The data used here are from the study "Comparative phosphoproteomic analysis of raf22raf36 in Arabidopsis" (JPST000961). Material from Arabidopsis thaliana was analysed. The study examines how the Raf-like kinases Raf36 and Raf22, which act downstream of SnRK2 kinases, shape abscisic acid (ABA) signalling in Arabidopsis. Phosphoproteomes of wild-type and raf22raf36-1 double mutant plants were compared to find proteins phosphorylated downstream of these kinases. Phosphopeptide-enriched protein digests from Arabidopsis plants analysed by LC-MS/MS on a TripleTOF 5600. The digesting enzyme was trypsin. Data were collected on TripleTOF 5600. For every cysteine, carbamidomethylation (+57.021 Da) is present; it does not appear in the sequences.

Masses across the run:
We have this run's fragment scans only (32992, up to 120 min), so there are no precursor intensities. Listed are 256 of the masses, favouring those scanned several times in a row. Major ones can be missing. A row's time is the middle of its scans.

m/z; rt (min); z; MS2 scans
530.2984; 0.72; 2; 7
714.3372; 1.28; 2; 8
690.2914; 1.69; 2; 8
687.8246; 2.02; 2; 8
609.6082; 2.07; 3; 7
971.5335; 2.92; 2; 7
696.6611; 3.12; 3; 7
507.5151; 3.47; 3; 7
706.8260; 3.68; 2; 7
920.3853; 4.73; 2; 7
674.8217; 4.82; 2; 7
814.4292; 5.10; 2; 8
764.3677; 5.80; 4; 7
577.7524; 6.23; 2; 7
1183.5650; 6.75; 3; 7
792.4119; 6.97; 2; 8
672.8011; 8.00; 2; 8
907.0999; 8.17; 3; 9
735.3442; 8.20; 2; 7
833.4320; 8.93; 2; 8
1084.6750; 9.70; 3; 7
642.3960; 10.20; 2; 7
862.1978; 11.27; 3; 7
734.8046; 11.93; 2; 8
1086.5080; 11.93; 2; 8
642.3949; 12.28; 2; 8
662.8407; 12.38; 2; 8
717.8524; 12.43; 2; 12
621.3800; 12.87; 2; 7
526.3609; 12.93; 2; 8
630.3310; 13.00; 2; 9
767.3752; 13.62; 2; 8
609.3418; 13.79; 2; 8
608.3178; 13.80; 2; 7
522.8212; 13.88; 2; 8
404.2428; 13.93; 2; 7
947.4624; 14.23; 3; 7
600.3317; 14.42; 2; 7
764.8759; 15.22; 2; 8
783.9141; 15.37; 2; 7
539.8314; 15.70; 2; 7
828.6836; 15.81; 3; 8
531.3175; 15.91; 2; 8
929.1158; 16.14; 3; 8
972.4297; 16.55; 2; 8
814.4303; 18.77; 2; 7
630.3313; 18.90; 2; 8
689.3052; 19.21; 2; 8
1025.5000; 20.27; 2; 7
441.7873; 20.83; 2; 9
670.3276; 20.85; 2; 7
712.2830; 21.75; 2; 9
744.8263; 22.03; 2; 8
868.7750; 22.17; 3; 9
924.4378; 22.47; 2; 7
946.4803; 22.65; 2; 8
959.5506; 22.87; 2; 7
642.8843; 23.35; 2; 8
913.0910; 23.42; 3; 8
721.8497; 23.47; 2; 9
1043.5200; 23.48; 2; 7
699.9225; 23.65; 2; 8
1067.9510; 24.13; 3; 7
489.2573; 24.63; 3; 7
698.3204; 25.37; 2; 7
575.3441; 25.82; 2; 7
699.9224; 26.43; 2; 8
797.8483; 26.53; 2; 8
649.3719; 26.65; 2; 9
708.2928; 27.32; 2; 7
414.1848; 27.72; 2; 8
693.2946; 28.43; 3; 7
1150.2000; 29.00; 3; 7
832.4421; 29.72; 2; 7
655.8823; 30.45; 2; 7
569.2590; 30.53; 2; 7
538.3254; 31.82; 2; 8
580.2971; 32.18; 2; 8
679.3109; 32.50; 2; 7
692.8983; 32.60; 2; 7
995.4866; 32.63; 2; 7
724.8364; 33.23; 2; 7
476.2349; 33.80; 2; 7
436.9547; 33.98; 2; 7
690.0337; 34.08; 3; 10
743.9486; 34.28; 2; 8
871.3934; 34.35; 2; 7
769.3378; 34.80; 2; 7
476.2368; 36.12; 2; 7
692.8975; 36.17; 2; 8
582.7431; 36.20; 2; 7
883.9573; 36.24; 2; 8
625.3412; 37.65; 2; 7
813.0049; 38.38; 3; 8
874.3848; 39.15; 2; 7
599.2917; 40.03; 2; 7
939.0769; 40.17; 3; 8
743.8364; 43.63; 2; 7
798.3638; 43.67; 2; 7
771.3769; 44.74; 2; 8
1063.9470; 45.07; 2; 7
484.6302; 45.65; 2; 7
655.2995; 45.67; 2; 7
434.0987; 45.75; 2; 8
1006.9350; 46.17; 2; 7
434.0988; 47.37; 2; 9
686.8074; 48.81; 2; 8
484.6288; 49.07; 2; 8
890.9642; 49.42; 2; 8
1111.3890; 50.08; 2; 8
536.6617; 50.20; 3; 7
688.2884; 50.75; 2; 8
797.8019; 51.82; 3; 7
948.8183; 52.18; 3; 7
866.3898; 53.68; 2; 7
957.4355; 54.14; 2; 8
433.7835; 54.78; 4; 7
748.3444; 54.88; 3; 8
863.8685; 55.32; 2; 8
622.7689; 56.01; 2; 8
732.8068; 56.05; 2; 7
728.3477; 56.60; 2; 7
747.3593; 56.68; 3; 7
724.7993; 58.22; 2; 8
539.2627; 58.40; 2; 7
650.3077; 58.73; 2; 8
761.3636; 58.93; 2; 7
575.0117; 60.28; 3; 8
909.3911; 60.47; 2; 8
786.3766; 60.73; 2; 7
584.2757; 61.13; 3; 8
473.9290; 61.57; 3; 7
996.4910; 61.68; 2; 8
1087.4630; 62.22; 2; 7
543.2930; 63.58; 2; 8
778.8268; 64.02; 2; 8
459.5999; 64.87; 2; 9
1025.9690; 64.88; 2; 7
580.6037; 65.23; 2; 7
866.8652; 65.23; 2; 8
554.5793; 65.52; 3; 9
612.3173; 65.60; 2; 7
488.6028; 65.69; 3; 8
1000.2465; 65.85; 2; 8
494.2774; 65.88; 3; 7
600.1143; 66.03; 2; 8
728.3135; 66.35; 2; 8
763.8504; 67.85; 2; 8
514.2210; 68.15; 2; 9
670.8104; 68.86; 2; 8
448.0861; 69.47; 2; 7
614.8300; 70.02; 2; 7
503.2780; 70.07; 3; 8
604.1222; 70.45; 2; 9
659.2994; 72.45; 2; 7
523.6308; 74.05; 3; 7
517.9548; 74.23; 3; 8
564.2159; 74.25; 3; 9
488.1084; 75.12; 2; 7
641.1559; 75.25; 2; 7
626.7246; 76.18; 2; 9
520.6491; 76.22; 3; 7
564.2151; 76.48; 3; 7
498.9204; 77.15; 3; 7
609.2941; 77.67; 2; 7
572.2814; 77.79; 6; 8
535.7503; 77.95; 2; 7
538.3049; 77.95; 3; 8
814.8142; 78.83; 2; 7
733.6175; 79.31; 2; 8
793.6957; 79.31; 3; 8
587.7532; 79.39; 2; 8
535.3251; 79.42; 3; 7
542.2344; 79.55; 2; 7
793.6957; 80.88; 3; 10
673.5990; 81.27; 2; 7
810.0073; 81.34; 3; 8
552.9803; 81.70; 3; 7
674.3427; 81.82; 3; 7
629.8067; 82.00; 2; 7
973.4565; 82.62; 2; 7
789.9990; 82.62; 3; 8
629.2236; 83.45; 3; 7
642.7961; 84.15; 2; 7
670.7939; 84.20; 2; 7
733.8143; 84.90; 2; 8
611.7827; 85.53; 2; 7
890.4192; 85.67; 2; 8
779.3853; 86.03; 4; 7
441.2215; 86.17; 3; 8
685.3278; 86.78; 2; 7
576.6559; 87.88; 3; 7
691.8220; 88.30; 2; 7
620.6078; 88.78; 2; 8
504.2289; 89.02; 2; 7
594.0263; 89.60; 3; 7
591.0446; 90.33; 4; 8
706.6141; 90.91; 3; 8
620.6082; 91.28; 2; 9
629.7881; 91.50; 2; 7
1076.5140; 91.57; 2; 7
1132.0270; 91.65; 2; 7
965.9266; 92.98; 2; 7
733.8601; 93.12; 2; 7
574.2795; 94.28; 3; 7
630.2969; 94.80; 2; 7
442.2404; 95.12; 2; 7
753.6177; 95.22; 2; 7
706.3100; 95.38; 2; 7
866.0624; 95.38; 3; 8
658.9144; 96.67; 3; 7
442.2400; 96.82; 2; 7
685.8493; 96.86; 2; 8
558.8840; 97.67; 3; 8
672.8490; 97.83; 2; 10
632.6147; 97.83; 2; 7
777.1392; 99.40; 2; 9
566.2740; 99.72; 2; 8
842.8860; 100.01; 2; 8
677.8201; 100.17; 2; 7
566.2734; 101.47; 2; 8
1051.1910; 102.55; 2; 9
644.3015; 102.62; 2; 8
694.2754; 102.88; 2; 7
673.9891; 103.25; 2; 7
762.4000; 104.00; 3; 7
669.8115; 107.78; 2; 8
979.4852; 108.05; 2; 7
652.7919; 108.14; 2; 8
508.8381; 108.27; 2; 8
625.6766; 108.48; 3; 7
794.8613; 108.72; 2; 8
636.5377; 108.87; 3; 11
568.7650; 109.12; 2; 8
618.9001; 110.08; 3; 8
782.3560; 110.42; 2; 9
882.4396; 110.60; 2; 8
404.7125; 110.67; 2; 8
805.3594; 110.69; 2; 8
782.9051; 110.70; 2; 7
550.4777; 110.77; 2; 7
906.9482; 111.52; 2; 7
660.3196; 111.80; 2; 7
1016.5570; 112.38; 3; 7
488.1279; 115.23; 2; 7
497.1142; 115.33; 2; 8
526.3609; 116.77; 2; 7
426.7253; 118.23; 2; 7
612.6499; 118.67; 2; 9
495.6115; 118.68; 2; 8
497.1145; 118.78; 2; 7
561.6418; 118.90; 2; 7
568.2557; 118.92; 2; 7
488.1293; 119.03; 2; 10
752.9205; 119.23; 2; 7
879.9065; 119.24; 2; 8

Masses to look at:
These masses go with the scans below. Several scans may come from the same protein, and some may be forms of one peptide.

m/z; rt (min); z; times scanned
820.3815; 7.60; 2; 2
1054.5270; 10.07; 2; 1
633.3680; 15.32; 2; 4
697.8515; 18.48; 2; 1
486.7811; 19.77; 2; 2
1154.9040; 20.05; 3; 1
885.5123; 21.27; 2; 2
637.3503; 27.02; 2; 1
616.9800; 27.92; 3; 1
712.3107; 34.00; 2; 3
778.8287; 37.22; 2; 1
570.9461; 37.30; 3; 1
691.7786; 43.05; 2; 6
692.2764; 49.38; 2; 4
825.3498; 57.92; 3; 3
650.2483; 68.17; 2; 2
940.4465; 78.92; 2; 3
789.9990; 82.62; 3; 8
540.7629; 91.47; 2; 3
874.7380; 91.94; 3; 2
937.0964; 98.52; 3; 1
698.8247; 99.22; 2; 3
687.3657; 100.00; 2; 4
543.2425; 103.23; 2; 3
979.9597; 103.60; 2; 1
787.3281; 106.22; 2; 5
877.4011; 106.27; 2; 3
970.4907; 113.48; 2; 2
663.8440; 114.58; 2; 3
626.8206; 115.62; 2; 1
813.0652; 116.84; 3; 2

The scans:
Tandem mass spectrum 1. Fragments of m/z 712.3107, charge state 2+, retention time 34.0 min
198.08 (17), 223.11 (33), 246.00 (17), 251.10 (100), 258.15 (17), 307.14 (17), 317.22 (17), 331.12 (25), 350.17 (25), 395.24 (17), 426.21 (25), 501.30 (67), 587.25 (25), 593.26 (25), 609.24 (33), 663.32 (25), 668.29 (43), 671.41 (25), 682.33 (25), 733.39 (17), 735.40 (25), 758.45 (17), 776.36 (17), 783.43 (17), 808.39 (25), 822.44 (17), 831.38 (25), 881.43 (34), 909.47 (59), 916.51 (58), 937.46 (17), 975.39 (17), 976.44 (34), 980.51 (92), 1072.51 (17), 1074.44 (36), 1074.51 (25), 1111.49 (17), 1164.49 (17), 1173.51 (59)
Peak annotations: [(317.22, "y3"), (501.30, "y5"), (668.29, "y6"), (831.38, "y7"), (1074.44, "y9"), (1173.51, "y10"), (587.25, "y10 2+"), (251.10, "b2"), (350.17, "b3"), (593.26, "b5"), (733.39, "y7-H3PO4"), (223.11, "a2"), (663.32, "precursor-H3PO4 2+")]
Assignment: SYVNEYS[+79.9663]PSAVK
Confidence: highly likely, 90%
Protein: Probable inactive receptor kinase RLK902 (RLK902, Q9LVI6)

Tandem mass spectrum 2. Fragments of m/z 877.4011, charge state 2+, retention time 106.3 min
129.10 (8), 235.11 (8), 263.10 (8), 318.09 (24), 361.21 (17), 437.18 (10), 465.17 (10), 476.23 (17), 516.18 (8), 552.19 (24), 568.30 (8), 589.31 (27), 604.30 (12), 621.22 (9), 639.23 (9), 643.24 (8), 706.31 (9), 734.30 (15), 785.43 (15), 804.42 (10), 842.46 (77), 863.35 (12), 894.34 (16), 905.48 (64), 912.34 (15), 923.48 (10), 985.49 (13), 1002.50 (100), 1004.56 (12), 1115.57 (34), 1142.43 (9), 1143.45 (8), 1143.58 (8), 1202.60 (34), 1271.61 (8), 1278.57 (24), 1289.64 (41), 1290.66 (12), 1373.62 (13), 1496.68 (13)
Peak annotations: [(361.21, "y3"), (476.23, "y4"), (589.31, "y5"), (785.43, "y7"), (842.46, "y8"), (1002.50, "y9"), (1115.57, "y10"), (1202.60, "y11"), (1289.64, "y12"), (318.09, "b3"), (465.17, "b4"), (552.19, "b5"), (639.23, "b6"), (912.34, "b8"), (1278.57, "b12"), (1271.61, "y12-H2O"), (621.22, "b6-H2O"), (734.30, "b7-H2O"), (894.34, "b8-H2O")]
Assignment: SDDFSSLCGPVIDDVK
Confidence: almost certain, 99%
Protein: Protein DUF642 L-GALACTONO-1,4-LACTONE-RESPONSIVE GENE 2 (DGR2, Q94F20) (or a close relative)

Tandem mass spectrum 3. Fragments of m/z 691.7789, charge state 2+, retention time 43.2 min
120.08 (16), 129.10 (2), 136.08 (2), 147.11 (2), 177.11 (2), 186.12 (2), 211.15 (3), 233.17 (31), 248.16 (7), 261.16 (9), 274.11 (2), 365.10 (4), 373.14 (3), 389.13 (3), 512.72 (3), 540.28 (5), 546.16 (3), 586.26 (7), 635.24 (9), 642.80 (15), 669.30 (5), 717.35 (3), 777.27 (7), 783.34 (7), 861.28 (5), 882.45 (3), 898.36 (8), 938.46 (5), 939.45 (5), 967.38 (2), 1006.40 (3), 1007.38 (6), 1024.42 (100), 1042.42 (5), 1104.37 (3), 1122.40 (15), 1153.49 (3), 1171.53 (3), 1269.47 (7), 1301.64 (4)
Peak annotations: [(147.11, "y1"), (248.16, "y2"), (669.30, "y5"), (783.34, "y6"), (898.36, "y7"), (1122.40, "y9"), (1269.47, "y10"), (635.24, "y10 2+"), (261.16, "b2"), (967.38, "y8-H3PO4"), (1024.42, "y9-H3PO4"), (1104.37, "y9-H2O"), (512.72, "y9-H3PO4 2+"), (586.26, "y10-H3PO4 2+"), (233.17, "a2"), (642.80, "precursor-H3PO4 2+"), (120.08, "imm F"), (136.08, "imm Y")]
Assignment: LFGS[+79.9663]DNEEYTK
Confidence: almost certain, 99%
Protein: NAD-capped RNA hydrolase DXO1 (DXO1, Q8RY73)

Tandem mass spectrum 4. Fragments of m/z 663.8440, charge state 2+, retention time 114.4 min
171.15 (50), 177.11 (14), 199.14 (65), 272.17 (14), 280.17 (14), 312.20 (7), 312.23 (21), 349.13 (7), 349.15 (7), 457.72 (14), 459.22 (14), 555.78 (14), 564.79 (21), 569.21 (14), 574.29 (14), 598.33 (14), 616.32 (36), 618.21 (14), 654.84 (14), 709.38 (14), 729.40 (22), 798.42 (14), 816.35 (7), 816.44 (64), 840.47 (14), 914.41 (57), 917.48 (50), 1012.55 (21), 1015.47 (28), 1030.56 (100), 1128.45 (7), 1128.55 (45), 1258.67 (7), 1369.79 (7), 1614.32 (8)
Peak annotations: [(272.17, "y2"), (914.41, "y7"), (457.72, "y7 2+"), (1015.47, "y8"), (1128.55, "y9"), (564.79, "y9 2+"), (199.14, "b2"), (312.23, "b3"), (569.21, "y4-NH3"), (616.32, "y5-H3PO4"), (729.40, "y6-H3PO4"), (816.44, "y7-H3PO4"), (917.48, "y8-H3PO4"), (1030.56, "y9-H3PO4"), (555.78, "y9-H2O 2+"), (171.15, "a2"), (654.84, "precursor-H2O 2+")]
Assignment: VVLTSLQS[+79.9663]FPR
Confidence: almost certain, 99%
Protein: Exocyst complex component SEC5B (SEC5B, F4HWE6)

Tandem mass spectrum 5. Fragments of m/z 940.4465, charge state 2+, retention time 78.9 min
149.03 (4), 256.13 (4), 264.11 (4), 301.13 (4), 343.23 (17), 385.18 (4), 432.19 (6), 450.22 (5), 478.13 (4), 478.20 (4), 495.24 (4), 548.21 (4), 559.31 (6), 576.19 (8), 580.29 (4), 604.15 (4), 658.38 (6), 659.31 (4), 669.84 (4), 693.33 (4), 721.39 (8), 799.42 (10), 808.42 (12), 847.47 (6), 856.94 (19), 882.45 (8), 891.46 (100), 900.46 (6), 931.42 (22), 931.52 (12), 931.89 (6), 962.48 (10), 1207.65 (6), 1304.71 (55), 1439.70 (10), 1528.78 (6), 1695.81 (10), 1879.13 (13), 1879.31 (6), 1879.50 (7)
Peak annotations: [(343.23, "y3"), (559.31, "y5"), (658.38, "y6"), (931.52, "y9"), (1207.65, "y11"), (1304.71, "y12"), (721.39, "y13 2+"), (1528.78, "y14"), (808.42, "y15 2+"), (856.94, "y16 2+"), (576.19, "b5"), (799.42, "y15-H2O 2+"), (478.20, "b5-H3PO4"), (1439.70, "b14-H3PO4"), (891.46, "precursor-H3PO4 2+"), (931.42, "precursor-H2O 2+")]
Assignment: S[+79.9663]PSSHPYLSVSVTDPVK
Confidence: almost certain, 98%
Protein: Sorting nexin 1 (SNX1, Q9FG38)

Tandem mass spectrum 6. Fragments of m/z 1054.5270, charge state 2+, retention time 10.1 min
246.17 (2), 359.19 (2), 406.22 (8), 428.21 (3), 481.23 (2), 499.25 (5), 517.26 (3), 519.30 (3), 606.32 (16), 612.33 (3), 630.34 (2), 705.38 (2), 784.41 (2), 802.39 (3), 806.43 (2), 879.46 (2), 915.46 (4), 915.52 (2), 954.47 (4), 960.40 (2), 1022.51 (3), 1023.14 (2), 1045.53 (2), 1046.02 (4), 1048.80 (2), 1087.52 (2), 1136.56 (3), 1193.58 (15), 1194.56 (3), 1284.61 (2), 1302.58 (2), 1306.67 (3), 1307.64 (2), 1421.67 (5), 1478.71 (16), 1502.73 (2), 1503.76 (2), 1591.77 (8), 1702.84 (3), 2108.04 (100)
Peak annotations: [(406.22, "y3"), (519.30, "y4"), (606.32, "y5"), (1022.51, "y9"), (1136.56, "y10"), (1193.58, "y11"), (1306.67, "y12"), (1421.67, "y13"), (1478.71, "y14"), (1591.77, "y15"), (954.47, "y19 2+"), (359.19, "b4"), (517.26, "b6"), (630.34, "b7"), (802.39, "b9"), (915.46, "b10"), (1502.73, "b16"), (1702.84, "b18"), (428.21, "b5-H2O"), (499.25, "b6-H2O"), (612.33, "b7-H2O"), (1284.61, "b14-H2O"), (1045.53, "precursor-H2O 2+"), (1046.02, "precursor-NH3 2+"), (2108.04, "precursor")]
Assignment: SIASSALGDLGNSETVSLCVK
Confidence: almost certain, 99%
Protein: Ferredoxin--NADP reductase, leaf isozyme 2, chloroplastic (LFNR2, Q8W493)

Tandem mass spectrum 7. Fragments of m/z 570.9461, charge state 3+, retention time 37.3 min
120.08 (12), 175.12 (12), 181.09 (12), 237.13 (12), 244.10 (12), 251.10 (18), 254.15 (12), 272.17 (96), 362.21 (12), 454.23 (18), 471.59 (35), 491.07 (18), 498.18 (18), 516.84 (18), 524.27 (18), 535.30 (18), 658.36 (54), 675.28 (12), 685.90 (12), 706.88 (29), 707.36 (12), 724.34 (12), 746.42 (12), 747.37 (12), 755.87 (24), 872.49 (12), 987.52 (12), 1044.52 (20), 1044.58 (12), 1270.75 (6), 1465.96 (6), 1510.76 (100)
Peak annotations: [(175.12, "y1"), (272.17, "y2"), (707.36, "y12 2+"), (1510.76, "y13"), (755.87, "y13 2+"), (724.34, "b7"), (535.30, "y5-H3PO4"), (658.36, "y12-H3PO4 2+"), (706.88, "y13-H3PO4 2+"), (747.37, "y13-NH3 2+"), (524.27, "int. PPTLD")]
Assignment: AEPPTLDTPRPPS[+79.9663]PR
Confidence: highly likely, 90%
Protein: Protein IQ-DOMAIN 14 (IQD14, Q8LPG9)

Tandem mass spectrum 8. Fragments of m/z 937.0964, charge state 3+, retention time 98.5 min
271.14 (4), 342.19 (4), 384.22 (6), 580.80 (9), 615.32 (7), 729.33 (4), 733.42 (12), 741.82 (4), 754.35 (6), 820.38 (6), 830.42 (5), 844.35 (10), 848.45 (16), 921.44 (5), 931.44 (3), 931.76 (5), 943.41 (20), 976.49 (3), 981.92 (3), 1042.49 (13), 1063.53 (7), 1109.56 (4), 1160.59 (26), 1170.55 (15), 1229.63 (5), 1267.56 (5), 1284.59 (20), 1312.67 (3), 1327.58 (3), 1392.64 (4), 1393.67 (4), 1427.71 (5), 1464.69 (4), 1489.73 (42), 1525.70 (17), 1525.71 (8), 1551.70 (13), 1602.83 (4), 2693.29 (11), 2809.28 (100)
Peak annotations: [(733.42, "y7"), (848.45, "y8"), (976.49, "y9"), (1063.53, "y10"), (1160.59, "y11"), (580.80, "y11 2+"), (1327.58, "y12"), (1525.70, "y14"), (820.38, "y15 2+"), (729.33, "b6"), (844.35, "b7"), (943.41, "b8"), (1042.49, "b9"), (1170.55, "b10"), (1284.59, "b11"), (1229.63, "y12-H3PO4"), (615.32, "y12-H3PO4 2+"), (1427.71, "y14-H3PO4"), (754.35, "y14-H2O 2+"), (1267.56, "b11-NH3"), (1464.69, "b13-H2O"), (1551.70, "b14-H3PO4"), (2809.28, "precursor")]
Assignment: FTDHDLDVVQNPTS[+79.9663]PSQDSSSLALR
Confidence: almost certain, 98%
Protein: Trihelix transcription factor GTL2 (At5g28300, Q8H181)

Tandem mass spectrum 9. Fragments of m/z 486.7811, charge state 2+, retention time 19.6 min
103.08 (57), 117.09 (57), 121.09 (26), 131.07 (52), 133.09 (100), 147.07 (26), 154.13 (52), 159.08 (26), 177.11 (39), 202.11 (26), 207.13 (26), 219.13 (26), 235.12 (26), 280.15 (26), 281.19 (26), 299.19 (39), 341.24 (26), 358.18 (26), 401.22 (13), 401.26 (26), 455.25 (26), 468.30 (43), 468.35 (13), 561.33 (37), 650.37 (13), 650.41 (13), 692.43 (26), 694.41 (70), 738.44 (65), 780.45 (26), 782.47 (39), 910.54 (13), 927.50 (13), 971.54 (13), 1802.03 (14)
Peak annotations: -
Assignment: none found

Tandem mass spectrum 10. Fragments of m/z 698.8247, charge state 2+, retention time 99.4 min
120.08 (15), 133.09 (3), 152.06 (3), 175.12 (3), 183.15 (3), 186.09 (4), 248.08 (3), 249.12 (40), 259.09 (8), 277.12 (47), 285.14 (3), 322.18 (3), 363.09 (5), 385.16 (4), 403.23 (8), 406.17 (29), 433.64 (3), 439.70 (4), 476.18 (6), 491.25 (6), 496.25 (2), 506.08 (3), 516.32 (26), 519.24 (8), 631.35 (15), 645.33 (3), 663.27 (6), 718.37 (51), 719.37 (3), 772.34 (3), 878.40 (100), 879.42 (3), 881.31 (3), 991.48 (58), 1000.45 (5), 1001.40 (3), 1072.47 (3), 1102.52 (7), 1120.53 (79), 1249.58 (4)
Peak annotations: [(175.12, "y1"), (403.23, "y3"), (516.32, "y4"), (631.35, "y5"), (718.37, "y6"), (878.40, "y7"), (439.70, "y7 2+"), (991.48, "y8"), (496.25, "y8 2+"), (1120.53, "y9"), (1249.58, "y10"), (277.12, "b2"), (406.17, "b3"), (519.24, "b4"), (1102.52, "y9-H2O"), (249.12, "a2"), (259.09, "int. EE"), (363.09, "int. CSD"), (476.18, "int. LCSD"), (120.08, "imm F")]
Assignment: FEELCSDLLDR
Confidence: almost certain, 99%
Protein: Heat shock 70 kDa protein 6, chloroplastic (HSP70-6, Q9STW6) (or a close relative)

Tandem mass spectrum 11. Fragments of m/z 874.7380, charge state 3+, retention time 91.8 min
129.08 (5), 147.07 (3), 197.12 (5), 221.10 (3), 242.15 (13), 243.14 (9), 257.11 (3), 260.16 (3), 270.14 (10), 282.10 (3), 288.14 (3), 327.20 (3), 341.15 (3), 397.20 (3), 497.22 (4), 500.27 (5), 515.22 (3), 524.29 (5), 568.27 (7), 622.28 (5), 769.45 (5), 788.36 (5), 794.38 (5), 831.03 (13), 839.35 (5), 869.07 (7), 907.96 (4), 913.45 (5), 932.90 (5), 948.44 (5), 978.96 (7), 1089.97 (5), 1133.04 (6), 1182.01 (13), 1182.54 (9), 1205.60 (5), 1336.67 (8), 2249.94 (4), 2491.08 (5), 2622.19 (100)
Peak annotations: [(260.16, "y2"), (769.45, "y7"), (1336.67, "y13"), (978.96, "y19 2+"), (1089.97, "b21 2+"), (2249.94, "b22"), (1182.01, "b23 2+"), (2491.08, "b24"), (242.15, "y2-H2O"), (243.14, "y2-NH3"), (270.14, "b3-H3PO4"), (568.27, "b6-H3PO4"), (1133.04, "b23-H3PO4 2+"), (869.07, "precursor-NH3 3+")]
Assignment: LSS[+79.9663]PNSPGSNHQAGSSQHPDLALQL
Confidence: about even, 40%
Also possible: LSSPNS[+79.9663]PGSNHQAGSSQHPDLALQL, about even, 40%; LS[+79.9663]SPNSPGSNHQAGSSQHPDLALQL, less likely, 10%
Protein: At1g76380 (At1g76380, A4FVS4)

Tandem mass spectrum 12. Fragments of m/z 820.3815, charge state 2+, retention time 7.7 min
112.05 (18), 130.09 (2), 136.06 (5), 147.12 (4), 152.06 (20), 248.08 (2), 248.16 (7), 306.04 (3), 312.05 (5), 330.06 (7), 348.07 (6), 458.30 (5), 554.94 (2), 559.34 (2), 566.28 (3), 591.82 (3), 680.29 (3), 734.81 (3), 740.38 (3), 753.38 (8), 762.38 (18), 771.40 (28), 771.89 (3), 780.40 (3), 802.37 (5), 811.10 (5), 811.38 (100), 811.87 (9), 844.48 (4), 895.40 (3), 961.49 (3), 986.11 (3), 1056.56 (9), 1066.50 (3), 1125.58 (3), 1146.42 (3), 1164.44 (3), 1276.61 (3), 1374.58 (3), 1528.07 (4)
Peak annotations: [(147.12, "y1"), (248.16, "y2"), (458.30, "y4"), (559.34, "y5"), (844.48, "y7"), (1056.56, "y9"), (1125.58, "y10-H3PO4"), (1164.44, "b10-H2O"), (1374.58, "b12-H2O"), (771.40, "precursor-H3PO4 2+"), (811.38, "precursor-H2O 2+"), (811.87, "precursor-NH3 2+")]
Assignment: ESVTS[+79.9663]PDRETPLTK
Confidence: about even, 60%
Also possible: ESVT[+79.9663]SPDRETPLTK, less likely, 20%; ES[+79.9663]VTSPDRETPLTK, less likely, 15%
Protein: BZIP domain-containing protein (At1g06070, A0A178WMD0)

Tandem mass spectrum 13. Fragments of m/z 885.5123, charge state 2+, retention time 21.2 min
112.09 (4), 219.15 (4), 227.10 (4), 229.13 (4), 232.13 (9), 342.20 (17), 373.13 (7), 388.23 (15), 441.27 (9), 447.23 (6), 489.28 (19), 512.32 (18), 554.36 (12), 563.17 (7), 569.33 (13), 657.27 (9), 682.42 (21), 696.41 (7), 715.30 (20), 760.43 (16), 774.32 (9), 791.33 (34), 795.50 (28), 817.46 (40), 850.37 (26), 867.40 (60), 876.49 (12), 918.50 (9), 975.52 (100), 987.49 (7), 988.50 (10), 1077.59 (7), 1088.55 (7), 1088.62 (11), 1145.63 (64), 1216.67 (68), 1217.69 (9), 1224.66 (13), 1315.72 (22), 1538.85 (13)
Peak annotations: [(388.23, "y4"), (489.28, "y5"), (760.43, "y8"), (817.46, "y9"), (918.50, "y10"), (975.52, "y11"), (1088.62, "y12"), (1145.63, "y13"), (1216.67, "y14"), (1315.72, "y15"), (342.20, "b3"), (554.36, "b5"), (682.42, "b7"), (795.50, "b8"), (1538.85, "b17"), (876.49, "precursor-H2O 2+"), (112.09, "imm R-NH3")]
Assignment: IDILVAGIGTGGTITGVGR
Confidence: almost certain, 99%
Protein: Cysteine synthase, chloroplastic/chromoplastic (OASB, P47999)

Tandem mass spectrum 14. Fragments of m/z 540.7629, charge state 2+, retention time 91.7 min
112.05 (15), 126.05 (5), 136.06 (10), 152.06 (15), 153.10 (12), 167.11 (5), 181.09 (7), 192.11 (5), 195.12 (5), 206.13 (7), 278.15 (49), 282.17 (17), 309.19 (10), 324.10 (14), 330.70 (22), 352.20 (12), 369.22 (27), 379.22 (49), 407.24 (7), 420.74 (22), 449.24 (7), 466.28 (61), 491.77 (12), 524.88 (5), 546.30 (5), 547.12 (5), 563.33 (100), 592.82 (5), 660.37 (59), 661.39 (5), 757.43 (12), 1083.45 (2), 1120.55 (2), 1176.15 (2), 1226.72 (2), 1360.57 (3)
Peak annotations: [(369.22, "y3"), (466.28, "y4"), (563.33, "y5"), (282.17, "y5 2+"), (660.37, "y6"), (330.70, "y6 2+"), (757.43, "y7"), (379.22, "y7 2+"), (324.10, "b3"), (352.20, "y3-NH3"), (546.30, "y5-NH3"), (420.74, "y8-H3PO4 2+"), (491.77, "precursor-H3PO4 2+")]
Assignment: AAT[+79.9663]PPPPPPR
Confidence: almost certain, 99%
Protein: Putative extensin (At2g46630, Q9ZNU3)

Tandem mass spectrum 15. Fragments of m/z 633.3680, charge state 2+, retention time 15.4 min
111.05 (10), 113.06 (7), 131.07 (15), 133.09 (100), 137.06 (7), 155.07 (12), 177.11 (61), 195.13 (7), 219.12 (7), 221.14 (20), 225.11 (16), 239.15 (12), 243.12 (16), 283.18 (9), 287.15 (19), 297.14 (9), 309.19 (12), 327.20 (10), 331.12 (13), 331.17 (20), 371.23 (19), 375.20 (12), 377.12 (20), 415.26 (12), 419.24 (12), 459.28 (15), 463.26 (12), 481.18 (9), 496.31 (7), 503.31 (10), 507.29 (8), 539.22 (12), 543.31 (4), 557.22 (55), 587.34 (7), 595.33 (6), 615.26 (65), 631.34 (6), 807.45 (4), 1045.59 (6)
Peak annotations: -
Assignment: none found

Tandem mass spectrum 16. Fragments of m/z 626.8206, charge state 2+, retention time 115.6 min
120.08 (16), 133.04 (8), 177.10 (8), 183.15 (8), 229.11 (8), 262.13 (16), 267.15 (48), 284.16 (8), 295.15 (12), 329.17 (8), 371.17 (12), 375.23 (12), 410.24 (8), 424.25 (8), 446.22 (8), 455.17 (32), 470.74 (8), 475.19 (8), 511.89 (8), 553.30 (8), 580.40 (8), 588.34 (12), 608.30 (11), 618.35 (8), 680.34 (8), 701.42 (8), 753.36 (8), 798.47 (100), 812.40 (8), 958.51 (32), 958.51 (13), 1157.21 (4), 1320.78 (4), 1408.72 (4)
Peak annotations: [(262.13, "y2"), (375.23, "y3"), (588.34, "y5"), (701.42, "y6"), (798.47, "y7"), (958.51, "y8"), (553.30, "y9 2+"), (455.17, "b3"), (267.15, "a2"), (371.17, "int. CPI"), (120.08, "imm F")]
Assignment: FFCPIVNLDK
Confidence: almost certain, 99%
Protein: Large ribosomal subunit protein uL15y (RPL27AB, Q9LR33) (or a close relative)

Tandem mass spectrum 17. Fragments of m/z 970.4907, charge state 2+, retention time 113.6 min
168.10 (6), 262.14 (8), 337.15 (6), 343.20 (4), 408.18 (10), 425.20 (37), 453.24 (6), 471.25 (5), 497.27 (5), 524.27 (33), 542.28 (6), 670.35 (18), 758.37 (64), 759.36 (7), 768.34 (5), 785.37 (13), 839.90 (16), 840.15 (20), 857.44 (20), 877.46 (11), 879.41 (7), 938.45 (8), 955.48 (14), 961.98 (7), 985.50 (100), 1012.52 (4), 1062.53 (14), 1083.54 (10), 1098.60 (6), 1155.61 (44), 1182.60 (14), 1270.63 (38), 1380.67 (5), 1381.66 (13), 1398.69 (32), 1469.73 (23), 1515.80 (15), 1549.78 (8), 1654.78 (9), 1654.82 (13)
Peak annotations: [(262.14, "y2"), (425.20, "y3"), (524.27, "y4"), (758.37, "y6"), (857.44, "y7"), (985.50, "y9"), (1098.60, "y10"), (1155.61, "y11"), (1270.63, "y12"), (1398.69, "y13"), (1469.73, "y14"), (1654.82, "y16"), (877.46, "y17 2+"), (343.20, "b4"), (471.25, "b5"), (542.28, "b6"), (670.35, "b7"), (785.37, "b8"), (955.48, "b10"), (1012.52, "b11"), (1083.54, "b12"), (1182.60, "b13"), (1515.80, "b16"), (408.18, "y3-NH3"), (1380.67, "y13-H2O"), (1381.66, "y13-NH3"), (453.24, "b5-H2O"), (768.34, "b8-NH3"), (938.45, "b10-NH3"), (961.98, "precursor-NH3 2+")]
Assignment: VSVGQAQDGIGAVSFVYDK
Confidence: almost certain, 99%
Protein: Jacalin-related lectin 34 (JAL34, O04310)

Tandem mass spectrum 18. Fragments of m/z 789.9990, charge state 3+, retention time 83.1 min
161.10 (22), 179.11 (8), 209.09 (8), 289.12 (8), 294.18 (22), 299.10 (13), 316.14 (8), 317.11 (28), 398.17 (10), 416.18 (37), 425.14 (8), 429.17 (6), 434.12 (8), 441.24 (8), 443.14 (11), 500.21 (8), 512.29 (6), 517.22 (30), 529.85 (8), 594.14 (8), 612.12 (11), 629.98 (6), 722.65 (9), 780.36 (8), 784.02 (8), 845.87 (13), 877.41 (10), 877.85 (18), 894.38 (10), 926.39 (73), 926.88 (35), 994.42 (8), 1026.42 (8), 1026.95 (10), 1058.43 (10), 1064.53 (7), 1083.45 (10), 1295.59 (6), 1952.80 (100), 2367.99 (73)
Peak annotations: [(294.18, "y2"), (441.24, "y3"), (512.29, "y4"), (877.85, "y15 2+"), (926.39, "y16 2+"), (1952.80, "y17"), (1026.42, "y18 2+"), (1083.45, "y19 2+"), (722.65, "y19 3+"), (317.11, "b3"), (416.18, "b4"), (517.22, "b5"), (1058.43, "b10"), (877.41, "y16-H3PO4 2+"), (299.10, "b3-H2O"), (398.17, "b4-H2O"), (500.21, "b5-NH3"), (289.12, "a3"), (2367.99, "precursor")]
Assignment: DSNVTPDDDVSGM[+15.9949]RS[+79.9663]PSAFFK
Confidence: more likely than not, 65%
Also possible: DSNVTPDDDVSGM[+15.9949]RSPS[+79.9663]AFFK, less likely, 10%; DSNVTPDDDVS[+79.9663]GM[+15.9949]RSPSAFFK, less likely, 10%
Protein: Enhancer of mRNA-decapping protein 4 (VCS, Q9LTT8)

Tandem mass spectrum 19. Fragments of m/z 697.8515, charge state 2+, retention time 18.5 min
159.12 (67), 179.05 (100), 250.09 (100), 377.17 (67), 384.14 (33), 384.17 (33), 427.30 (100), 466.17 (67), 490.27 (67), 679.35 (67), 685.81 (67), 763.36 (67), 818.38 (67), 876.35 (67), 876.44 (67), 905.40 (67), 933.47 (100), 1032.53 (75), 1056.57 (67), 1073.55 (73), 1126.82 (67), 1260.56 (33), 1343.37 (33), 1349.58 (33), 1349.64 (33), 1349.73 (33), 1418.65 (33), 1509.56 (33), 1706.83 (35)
Peak annotations: [(179.05, "y1"), (250.09, "y2"), (490.27, "b5"), (763.36, "b8"), (876.44, "b9"), (933.47, "b10"), (1032.53, "b11")]
Assignment: AAYALSEGLGVIAC
Confidence: almost certain, 99%
Protein: Triosephosphate isomerase, chloroplastic (TIM, Q9SKP6)

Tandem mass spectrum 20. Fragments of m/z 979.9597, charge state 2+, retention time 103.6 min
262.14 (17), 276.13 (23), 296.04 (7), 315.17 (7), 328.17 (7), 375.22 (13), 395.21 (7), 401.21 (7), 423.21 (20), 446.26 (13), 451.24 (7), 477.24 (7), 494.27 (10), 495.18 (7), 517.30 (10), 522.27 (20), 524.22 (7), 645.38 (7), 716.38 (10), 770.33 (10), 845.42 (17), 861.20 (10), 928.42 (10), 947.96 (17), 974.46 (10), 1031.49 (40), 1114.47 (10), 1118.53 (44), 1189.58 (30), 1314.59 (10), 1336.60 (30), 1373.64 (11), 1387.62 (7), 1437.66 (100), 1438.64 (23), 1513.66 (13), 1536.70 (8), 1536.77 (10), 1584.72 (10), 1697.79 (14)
Peak annotations: [(262.14, "y2"), (375.22, "y3"), (446.26, "y4"), (517.30, "y5"), (716.38, "y7"), (845.42, "y8"), (974.46, "y9"), (1031.49, "y10"), (1118.53, "y11"), (1189.58, "y12"), (1336.60, "y13"), (1437.66, "y14"), (1536.70, "y15"), (276.13, "b3"), (423.21, "b4"), (522.27, "b5"), (928.42, "b9"), (1114.47, "b11"), (1513.66, "b15"), (1584.72, "b16"), (1697.79, "b17"), (1373.64, "y14-CH4SO"), (395.21, "a4"), (494.27, "a5"), (947.96, "precursor-CH4SO 2+")]
Assignment: GFAFVTM[+15.9949]ASGEEAQAAIDK
Confidence: almost certain, 99%
Protein: RRM domain-containing protein (AXX17_At2g31980, A0A178W0G5)

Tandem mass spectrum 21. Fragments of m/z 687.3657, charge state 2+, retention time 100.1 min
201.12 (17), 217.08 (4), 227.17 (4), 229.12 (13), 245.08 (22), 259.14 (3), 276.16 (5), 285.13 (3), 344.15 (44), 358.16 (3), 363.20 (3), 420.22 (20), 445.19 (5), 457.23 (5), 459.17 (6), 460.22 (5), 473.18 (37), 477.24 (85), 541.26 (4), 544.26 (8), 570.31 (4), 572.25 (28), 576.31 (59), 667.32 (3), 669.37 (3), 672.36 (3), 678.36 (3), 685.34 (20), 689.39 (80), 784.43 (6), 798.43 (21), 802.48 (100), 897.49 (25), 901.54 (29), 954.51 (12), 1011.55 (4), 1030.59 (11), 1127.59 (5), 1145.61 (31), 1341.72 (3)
Peak annotations: [(276.16, "y2"), (363.20, "y3"), (420.22, "y4"), (477.24, "y5"), (576.31, "y6"), (689.39, "y7"), (802.48, "y8"), (901.54, "y9"), (1030.59, "y10"), (1145.61, "y11"), (229.12, "b2"), (344.15, "b3"), (473.18, "b4"), (572.25, "b5"), (685.34, "b6"), (798.43, "b7"), (897.49, "b8"), (954.51, "b9"), (1011.55, "b10"), (259.14, "y2-NH3"), (460.22, "y5-NH3"), (672.36, "y7-NH3"), (1127.59, "y11-H2O"), (667.32, "b6-H2O"), (201.12, "a2"), (445.19, "a4"), (544.26, "a5"), (678.36, "precursor-H2O 2+"), (217.08, "int. DE-CO"), (245.08, "int. DE"), (457.23, "int. IDEV")]
Assignment: DIDEVILVGGSTR
Confidence: almost certain, 99%
Protein: Heat shock 70 kDa protein 6, chloroplastic (HSP70-6, Q9STW6) (or a close relative)

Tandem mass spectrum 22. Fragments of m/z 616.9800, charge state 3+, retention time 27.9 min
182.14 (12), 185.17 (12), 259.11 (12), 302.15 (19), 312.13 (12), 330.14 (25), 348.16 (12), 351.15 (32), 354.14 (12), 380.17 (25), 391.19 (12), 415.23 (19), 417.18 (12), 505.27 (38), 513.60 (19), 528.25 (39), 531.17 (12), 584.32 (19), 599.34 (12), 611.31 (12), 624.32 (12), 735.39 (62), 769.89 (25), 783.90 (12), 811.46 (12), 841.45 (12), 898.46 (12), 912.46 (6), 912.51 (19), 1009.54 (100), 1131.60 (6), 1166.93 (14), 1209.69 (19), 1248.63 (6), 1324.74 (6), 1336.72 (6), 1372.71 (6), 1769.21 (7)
Peak annotations: [(391.19, "y3"), (528.25, "y4"), (841.45, "y7"), (1009.54, "y9"), (505.27, "y9 2+"), (1372.71, "y12"), (735.39, "y13 2+"), (769.89, "y14-H3PO4 2+"), (584.32, "precursor-H3PO4 3+"), (611.31, "precursor-NH3 3+"), (354.14, "int. HSE")]
Assignment: VLS[+79.9663]PYSLPASLLHSER
Confidence: highly likely, 90%
Protein: Putative extensin (At2g46630, Q9ZNU3)

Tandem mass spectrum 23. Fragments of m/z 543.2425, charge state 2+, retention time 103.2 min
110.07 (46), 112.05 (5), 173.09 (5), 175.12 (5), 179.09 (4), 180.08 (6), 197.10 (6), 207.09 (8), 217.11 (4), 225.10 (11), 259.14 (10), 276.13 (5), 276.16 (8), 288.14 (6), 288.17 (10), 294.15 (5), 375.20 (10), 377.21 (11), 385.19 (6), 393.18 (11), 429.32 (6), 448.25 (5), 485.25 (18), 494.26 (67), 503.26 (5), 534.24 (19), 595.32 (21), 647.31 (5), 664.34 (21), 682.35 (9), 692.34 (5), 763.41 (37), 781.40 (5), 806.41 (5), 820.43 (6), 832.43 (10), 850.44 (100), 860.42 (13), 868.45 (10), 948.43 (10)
Peak annotations: [(175.12, "y1"), (276.16, "y2"), (377.21, "y3"), (448.25, "y4"), (595.32, "y5"), (948.43, "y8"), (225.10, "b2"), (259.14, "y2-NH3"), (664.34, "y6-H3PO4"), (763.41, "y7-H3PO4"), (850.44, "y8-H3PO4"), (393.18, "b4-H3PO4"), (197.10, "a2"), (494.26, "precursor-H3PO4 2+"), (534.24, "precursor-H2O 2+"), (110.07, "imm H")]
Assignment: HSVS[+79.9663]FATTR
Confidence: almost certain, 99%
Protein: Uncharacterized protein At4g15545 (At4g15545, Q93W28)

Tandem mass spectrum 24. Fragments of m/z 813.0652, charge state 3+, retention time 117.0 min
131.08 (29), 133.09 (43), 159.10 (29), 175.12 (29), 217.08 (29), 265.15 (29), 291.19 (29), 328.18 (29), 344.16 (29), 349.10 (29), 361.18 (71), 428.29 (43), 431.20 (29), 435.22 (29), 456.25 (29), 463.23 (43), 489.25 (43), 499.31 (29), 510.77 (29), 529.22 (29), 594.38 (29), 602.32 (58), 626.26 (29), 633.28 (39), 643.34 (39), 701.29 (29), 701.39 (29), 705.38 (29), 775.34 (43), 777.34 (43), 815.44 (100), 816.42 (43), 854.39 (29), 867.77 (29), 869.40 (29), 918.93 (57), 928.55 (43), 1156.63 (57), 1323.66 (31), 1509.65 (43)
Peak annotations: [(175.12, "y1"), (361.18, "y3"), (602.32, "y5"), (701.39, "y6"), (815.44, "y7"), (1156.63, "y10"), (217.08, "b2"), (463.23, "b4"), (1509.65, "b15"), (344.16, "y3-NH3"), (456.25, "y8-NH3 2+"), (633.28, "b6-H2O"), (435.22, "a4")]
Assignment: SEVFSTAADGQTSVEINVLQGER
Confidence: highly likely, 90%
Protein: Heat shock 70 kDa protein 6, chloroplastic (HSP70-6, Q9STW6) (or a close relative)

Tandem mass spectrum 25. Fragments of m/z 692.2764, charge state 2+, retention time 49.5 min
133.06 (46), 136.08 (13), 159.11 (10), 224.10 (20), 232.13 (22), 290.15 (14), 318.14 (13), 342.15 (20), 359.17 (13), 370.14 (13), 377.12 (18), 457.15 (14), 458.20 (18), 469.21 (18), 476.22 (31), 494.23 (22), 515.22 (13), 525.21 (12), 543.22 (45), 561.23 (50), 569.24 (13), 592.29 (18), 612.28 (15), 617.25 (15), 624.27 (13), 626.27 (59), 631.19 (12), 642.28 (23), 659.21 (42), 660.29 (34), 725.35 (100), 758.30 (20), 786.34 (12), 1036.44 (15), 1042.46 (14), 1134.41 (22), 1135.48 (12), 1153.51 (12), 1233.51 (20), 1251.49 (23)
Peak annotations: [(133.06, "y1"), (232.13, "y2"), (626.27, "y6"), (725.35, "y7"), (659.21, "b6"), (1251.49, "b12"), (561.23, "b6-H3PO4"), (660.29, "b7-H3PO4"), (1134.41, "b11-H2O"), (1153.51, "b12-H3PO4"), (318.14, "int. PGY"), (136.08, "imm Y")]
Assignment: SSS[+79.9663]PGYVGSYSVN
Confidence: about even, 40%
Also possible: SS[+79.9663]SPGYVGSYSVN, less likely, 10%; S[+79.9663]SSPGYVGSYSVN, less likely, 10%; something unlisted, about even, 40%
Protein: RRM domain-containing protein (C24_LOCUS11950, A0A5S9XA36), if the peptide is right

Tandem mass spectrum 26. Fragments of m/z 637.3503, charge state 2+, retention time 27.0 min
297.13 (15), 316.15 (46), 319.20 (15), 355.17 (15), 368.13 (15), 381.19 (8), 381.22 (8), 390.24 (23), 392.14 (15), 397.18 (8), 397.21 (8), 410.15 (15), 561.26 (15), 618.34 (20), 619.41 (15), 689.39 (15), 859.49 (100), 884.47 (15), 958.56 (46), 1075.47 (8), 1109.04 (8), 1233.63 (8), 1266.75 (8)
Peak annotations: [(390.24, "y4"), (618.34, "y6"), (689.39, "y7"), (859.49, "y9"), (958.56, "y10"), (316.15, "b3"), (884.47, "b9"), (397.21, "b4-H2O")]
Assignment: DSLVGLAVEAATK
Confidence: highly likely, 90%
Protein: Beta-ketoacyl-[acyl-carrier-protein] synthase III, chloroplastic (At1g62640, P49243)

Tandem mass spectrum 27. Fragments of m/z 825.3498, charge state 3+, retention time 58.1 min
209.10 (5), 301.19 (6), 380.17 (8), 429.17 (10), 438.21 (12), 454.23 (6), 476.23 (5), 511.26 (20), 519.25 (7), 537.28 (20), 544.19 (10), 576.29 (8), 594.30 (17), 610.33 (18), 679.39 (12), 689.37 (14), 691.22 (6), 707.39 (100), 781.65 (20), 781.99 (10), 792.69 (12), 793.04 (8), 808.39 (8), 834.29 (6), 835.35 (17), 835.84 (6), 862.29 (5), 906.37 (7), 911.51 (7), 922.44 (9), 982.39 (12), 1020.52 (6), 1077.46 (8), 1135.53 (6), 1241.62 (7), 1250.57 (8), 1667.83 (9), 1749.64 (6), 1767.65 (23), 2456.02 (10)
Peak annotations: [(454.23, "y4"), (511.26, "y5"), (610.33, "y6"), (906.37, "y8"), (1767.65, "y16"), (209.10, "b2"), (438.21, "b5"), (537.28, "b6"), (594.30, "b7"), (707.39, "b8"), (1020.52, "b11"), (1135.53, "b12"), (1250.57, "b13"), (982.39, "b19 2+"), (808.39, "y8-H3PO4"), (922.44, "y9-H3PO4"), (1749.64, "y16-H2O"), (835.35, "y16-H3PO4 2+"), (576.29, "b7-H2O"), (689.37, "b8-H2O"), (792.69, "precursor-H3PO4 3+"), (380.17, "int. GHNA"), (544.19, "int. PSEDD"), (691.22, "int. PSEDDM[+15.9949]")]
Assignment: AHGTAVGLPSEDDM[+15.9949]GNS[+79.9663]EVGHNAL
Confidence: almost certain, 99%
Protein: 2,3-bisphosphoglycerate-independent phosphoglycerate mutase 1 (PGM1, O04499) (or a close relative)

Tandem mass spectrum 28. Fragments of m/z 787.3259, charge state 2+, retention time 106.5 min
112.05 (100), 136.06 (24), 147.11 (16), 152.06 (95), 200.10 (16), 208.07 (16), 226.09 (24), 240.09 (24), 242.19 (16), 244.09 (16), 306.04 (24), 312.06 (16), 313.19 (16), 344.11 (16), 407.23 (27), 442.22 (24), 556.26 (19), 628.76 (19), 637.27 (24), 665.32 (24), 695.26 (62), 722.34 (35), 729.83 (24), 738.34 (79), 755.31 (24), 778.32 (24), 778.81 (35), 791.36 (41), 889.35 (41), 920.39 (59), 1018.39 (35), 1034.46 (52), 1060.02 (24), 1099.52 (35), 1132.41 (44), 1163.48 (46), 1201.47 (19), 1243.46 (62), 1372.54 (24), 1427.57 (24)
Peak annotations: [(147.11, "y1"), (407.23, "y3"), (665.32, "y5"), (722.34, "y6"), (889.35, "y7"), (1018.39, "y8"), (1132.41, "y9"), (695.26, "y11 2+"), (791.36, "y7-H3PO4"), (920.39, "y8-H3PO4"), (1034.46, "y9-H3PO4"), (1163.48, "y10-H3PO4"), (1243.46, "y10-H2O"), (738.34, "precursor-H3PO4 2+"), (778.32, "precursor-H2O 2+"), (778.81, "precursor-NH3 2+"), (200.10, "int. AQ"), (244.09, "int. EN")]
Assignment: IAQENES[+79.9663]GEEM[+15.9949]LK
Confidence: almost certain, 99%
Protein: GLABROUS1 enhancer-binding protein-like 1 (GPL1, Q8VYD2)

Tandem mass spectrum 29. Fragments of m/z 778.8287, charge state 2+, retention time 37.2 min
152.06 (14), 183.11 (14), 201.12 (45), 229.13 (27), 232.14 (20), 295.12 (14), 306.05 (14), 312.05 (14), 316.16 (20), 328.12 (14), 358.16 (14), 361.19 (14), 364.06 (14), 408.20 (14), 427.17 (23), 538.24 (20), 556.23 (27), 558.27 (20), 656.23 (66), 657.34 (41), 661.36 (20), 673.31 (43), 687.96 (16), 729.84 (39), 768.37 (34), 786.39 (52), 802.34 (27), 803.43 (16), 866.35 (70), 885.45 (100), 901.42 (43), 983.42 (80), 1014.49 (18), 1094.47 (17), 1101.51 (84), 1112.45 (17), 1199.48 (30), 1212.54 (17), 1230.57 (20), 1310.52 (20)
Peak annotations: [(232.14, "y2"), (656.23, "y5"), (983.42, "y8"), (1112.45, "y9"), (1199.48, "y10"), (358.16, "b3"), (673.31, "b6"), (802.34, "b7"), (901.42, "b8"), (558.27, "y5-H3PO4"), (657.34, "y6-H3PO4"), (866.35, "y7-H2O"), (885.45, "y8-H3PO4"), (1014.49, "y9-H3PO4"), (1094.47, "y9-H2O"), (1101.51, "y10-H3PO4"), (1230.57, "y11-H3PO4"), (1310.52, "y11-H2O"), (556.23, "b5-H2O"), (201.12, "a2"), (729.84, "precursor-H3PO4 2+")]
Assignment: DIESEVEVS[+79.9663]QEGR
Confidence: almost certain, 99%
Protein: Acyl-CoA-binding domain-containing protein 4 (ACBP4, Q9MA55)

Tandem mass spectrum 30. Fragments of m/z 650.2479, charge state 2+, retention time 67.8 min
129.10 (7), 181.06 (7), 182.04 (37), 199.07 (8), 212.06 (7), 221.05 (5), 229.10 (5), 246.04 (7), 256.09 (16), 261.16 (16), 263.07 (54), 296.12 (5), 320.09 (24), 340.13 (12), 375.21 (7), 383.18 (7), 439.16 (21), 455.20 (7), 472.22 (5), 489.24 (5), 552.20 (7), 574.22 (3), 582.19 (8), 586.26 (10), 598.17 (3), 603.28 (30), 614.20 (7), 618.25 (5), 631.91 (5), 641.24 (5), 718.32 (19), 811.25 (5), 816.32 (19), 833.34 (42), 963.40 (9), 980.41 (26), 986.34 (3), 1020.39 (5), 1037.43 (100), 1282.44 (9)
Peak annotations: [(261.16, "y2"), (375.21, "y3"), (489.24, "y4"), (603.28, "y5"), (718.32, "y6"), (833.34, "y7"), (980.41, "y8"), (1037.43, "y9"), (263.07, "b2"), (320.09, "b3"), (582.19, "b5"), (811.25, "b7"), (129.10, "y1-H2O"), (472.22, "y4-NH3"), (586.26, "y5-NH3"), (816.32, "y7-NH3"), (1020.39, "y9-NH3"), (256.09, "b3-CH4SO"), (618.25, "precursor-CH4SO 2+"), (641.24, "precursor-H2O 2+")]
Assignment: DM[+15.9949]GFDDNNNNK
Confidence: almost certain, 99%
Protein: Rho GDP-dissociation inhibitor 1 (GDI1, Q9SFC6)

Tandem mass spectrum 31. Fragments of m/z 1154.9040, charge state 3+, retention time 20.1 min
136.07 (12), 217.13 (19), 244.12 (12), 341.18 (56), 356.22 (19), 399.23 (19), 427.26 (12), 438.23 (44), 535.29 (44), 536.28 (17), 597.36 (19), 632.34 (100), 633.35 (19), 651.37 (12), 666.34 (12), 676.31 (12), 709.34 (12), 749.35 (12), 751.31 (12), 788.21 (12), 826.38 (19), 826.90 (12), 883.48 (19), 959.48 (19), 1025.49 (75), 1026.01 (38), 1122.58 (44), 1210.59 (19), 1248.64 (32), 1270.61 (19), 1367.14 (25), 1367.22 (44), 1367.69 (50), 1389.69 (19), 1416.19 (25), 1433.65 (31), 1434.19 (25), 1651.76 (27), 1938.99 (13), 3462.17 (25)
Peak annotations: [(341.18, "y3"), (438.23, "y4"), (535.29, "y5"), (632.34, "y6"), (1210.59, "y22 2+"), (1433.65, "y26 2+"), (356.22, "b3"), (597.36, "b5"), (883.48, "b8"), (1248.64, "b22 2+"), (1416.19, "b25 2+"), (651.37, "b6-NH3"), (1025.49, "b9-H2O"), (1122.58, "b10-H2O")]
Assignment: LELLQAQSCPDAITNHVHLLQNPAS[+79.9663]PPPPPQ
Confidence: highly likely, 90%
Protein: NAD-capped RNA hydrolase DXO1 (DXO1, Q8RY73)

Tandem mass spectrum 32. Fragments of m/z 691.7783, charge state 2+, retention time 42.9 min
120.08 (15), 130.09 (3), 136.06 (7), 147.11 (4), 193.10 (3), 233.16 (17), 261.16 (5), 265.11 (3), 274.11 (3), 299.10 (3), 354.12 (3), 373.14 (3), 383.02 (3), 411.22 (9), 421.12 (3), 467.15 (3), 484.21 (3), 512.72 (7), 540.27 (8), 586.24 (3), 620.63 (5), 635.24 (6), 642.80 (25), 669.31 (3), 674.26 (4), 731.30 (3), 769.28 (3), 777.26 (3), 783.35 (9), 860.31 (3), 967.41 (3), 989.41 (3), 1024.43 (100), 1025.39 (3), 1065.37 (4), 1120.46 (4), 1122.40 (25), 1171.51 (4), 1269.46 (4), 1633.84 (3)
Same precursor as scan 3 and at about the same time. Shared peaks include scan 3's b2, y1, y5, y6, y9, y10 and y10 2+.
Peak annotations: [(147.11, "y1"), (411.22, "y3"), (540.27, "y4"), (669.31, "y5"), (783.35, "y6"), (1065.37, "y8"), (1122.40, "y9"), (1269.46, "y10"), (635.24, "y10 2+"), (261.16, "b2"), (130.09, "y1-NH3"), (484.21, "y8-H3PO4 2+"), (1024.43, "y9-H3PO4"), (512.72, "y9-H3PO4 2+"), (586.24, "y10-H3PO4 2+"), (233.16, "a2"), (120.08, "imm F")]
Assignment: LFGS[+79.9663]DNEEYTK
Confidence: almost certain, 99%
Protein: NAD-capped RNA hydrolase DXO1 (DXO1, Q8RY73)

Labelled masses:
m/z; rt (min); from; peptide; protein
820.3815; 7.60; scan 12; ESVTS[+79.9663]PDRETPLTK (site uncertain); BZIP domain-containing protein (A0A178WMD0)
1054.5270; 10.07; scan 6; SIASSALGDLGNSETVSLCVK; LFNR2
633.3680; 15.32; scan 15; not assigned; -
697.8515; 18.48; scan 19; AAYALSEGLGVIAC; TIM
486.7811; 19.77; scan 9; not assigned; -
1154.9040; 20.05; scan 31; LELLQAQSCPDAITNHVHLLQNPAS[+79.9663]PPPPPQ; DXO1
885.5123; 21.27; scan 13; IDILVAGIGTGGTITGVGR; OASB
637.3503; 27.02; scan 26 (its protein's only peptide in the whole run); DSLVGLAVEAATK; At1g62640 (rests on one peptide)
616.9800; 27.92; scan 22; VLS[+79.9663]PYSLPASLLHSER; Putative extensin (Q9ZNU3)
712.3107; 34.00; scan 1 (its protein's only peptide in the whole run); SYVNEYS[+79.9663]PSAVK; RLK902 (rests on one peptide)
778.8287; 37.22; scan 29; DIESEVEVS[+79.9663]QEGR; ACBP4
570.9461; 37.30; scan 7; AEPPTLDTPRPPS[+79.9663]PR; IQD14
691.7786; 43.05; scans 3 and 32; LFGS[+79.9663]DNEEYTK; DXO1
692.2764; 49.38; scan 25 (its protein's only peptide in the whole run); SSS[+79.9663]PGYVGSYSVN (only a guess); RRM domain-containing protein (A0A5S9XA36), if the peptide is right (rests on one peptide)
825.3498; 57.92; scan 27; AHGTAVGLPSEDDM[+15.9949]GNS[+79.9663]EVGHNAL; PGM1 (or a close relative)
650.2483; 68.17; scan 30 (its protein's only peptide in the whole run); DM[+15.9949]GFDDNNNNK; GDI1 (rests on one peptide)
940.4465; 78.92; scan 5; S[+79.9663]PSSHPYLSVSVTDPVK; SNX1
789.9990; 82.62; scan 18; DSNVTPDDDVSGM[+15.9949]RS[+79.9663]PSAFFK (site uncertain); VCS
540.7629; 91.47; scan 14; AAT[+79.9663]PPPPPPR; Putative extensin (Q9ZNU3)
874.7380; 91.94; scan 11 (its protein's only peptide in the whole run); LSS[+79.9663]PNSPGSNHQAGSSQHPDLALQL (site uncertain); At1g76380 (A4FVS4) (rests on one peptide)
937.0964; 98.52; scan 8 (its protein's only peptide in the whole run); FTDHDLDVVQNPTS[+79.9663]PSQDSSSLALR; At5g28300 (rests on one peptide)
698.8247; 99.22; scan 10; FEELCSDLLDR; HSP70-6 (or a close relative)
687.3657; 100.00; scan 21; DIDEVILVGGSTR; HSP70-6 (or a close relative)
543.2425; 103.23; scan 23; HSVS[+79.9663]FATTR; At4g15545
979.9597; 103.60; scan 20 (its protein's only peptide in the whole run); GFAFVTM[+15.9949]ASGEEAQAAIDK; RRM domain-containing protein (A0A178W0G5) (rests on one peptide)
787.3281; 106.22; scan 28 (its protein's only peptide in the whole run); IAQENES[+79.9663]GEEM[+15.9949]LK; GPL1 (rests on one peptide)
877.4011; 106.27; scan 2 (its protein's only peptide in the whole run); SDDFSSLCGPVIDDVK; DGR2 (or a close relative) (rests on one peptide)
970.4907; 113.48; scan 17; VSVGQAQDGIGAVSFVYDK; JAL34
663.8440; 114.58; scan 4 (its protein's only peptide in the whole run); VVLTSLQS[+79.9663]FPR; SEC5B (rests on one peptide)
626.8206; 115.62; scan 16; FFCPIVNLDK; RPL27AB (or a close relative)
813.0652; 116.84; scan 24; SEVFSTAADGQTSVEINVLQGER; HSP70-6 (or a close relative)

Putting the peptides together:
- Scans 3, 31 and 32: 2 peptides of NAD-capped RNA hydrolase DXO1 (DXO1, Q8RY73). These scans cover residues 116-126 and 514-544 of its 544 residues.
- Scans 10, 21 and 24: 3 peptides of Heat shock 70 kDa protein 6, chloroplastic (HSP70-6, Q9STW6). These scans cover residues 376-386, 404-416 and 494-516 of its 718 residues. Each could also come from a close relative.
- Scans 14 and 22: 2 peptides of Putative extensin (At2g46630, Q9ZNU3). These scans cover residues 109-118 and 176-191 of its 394 residues.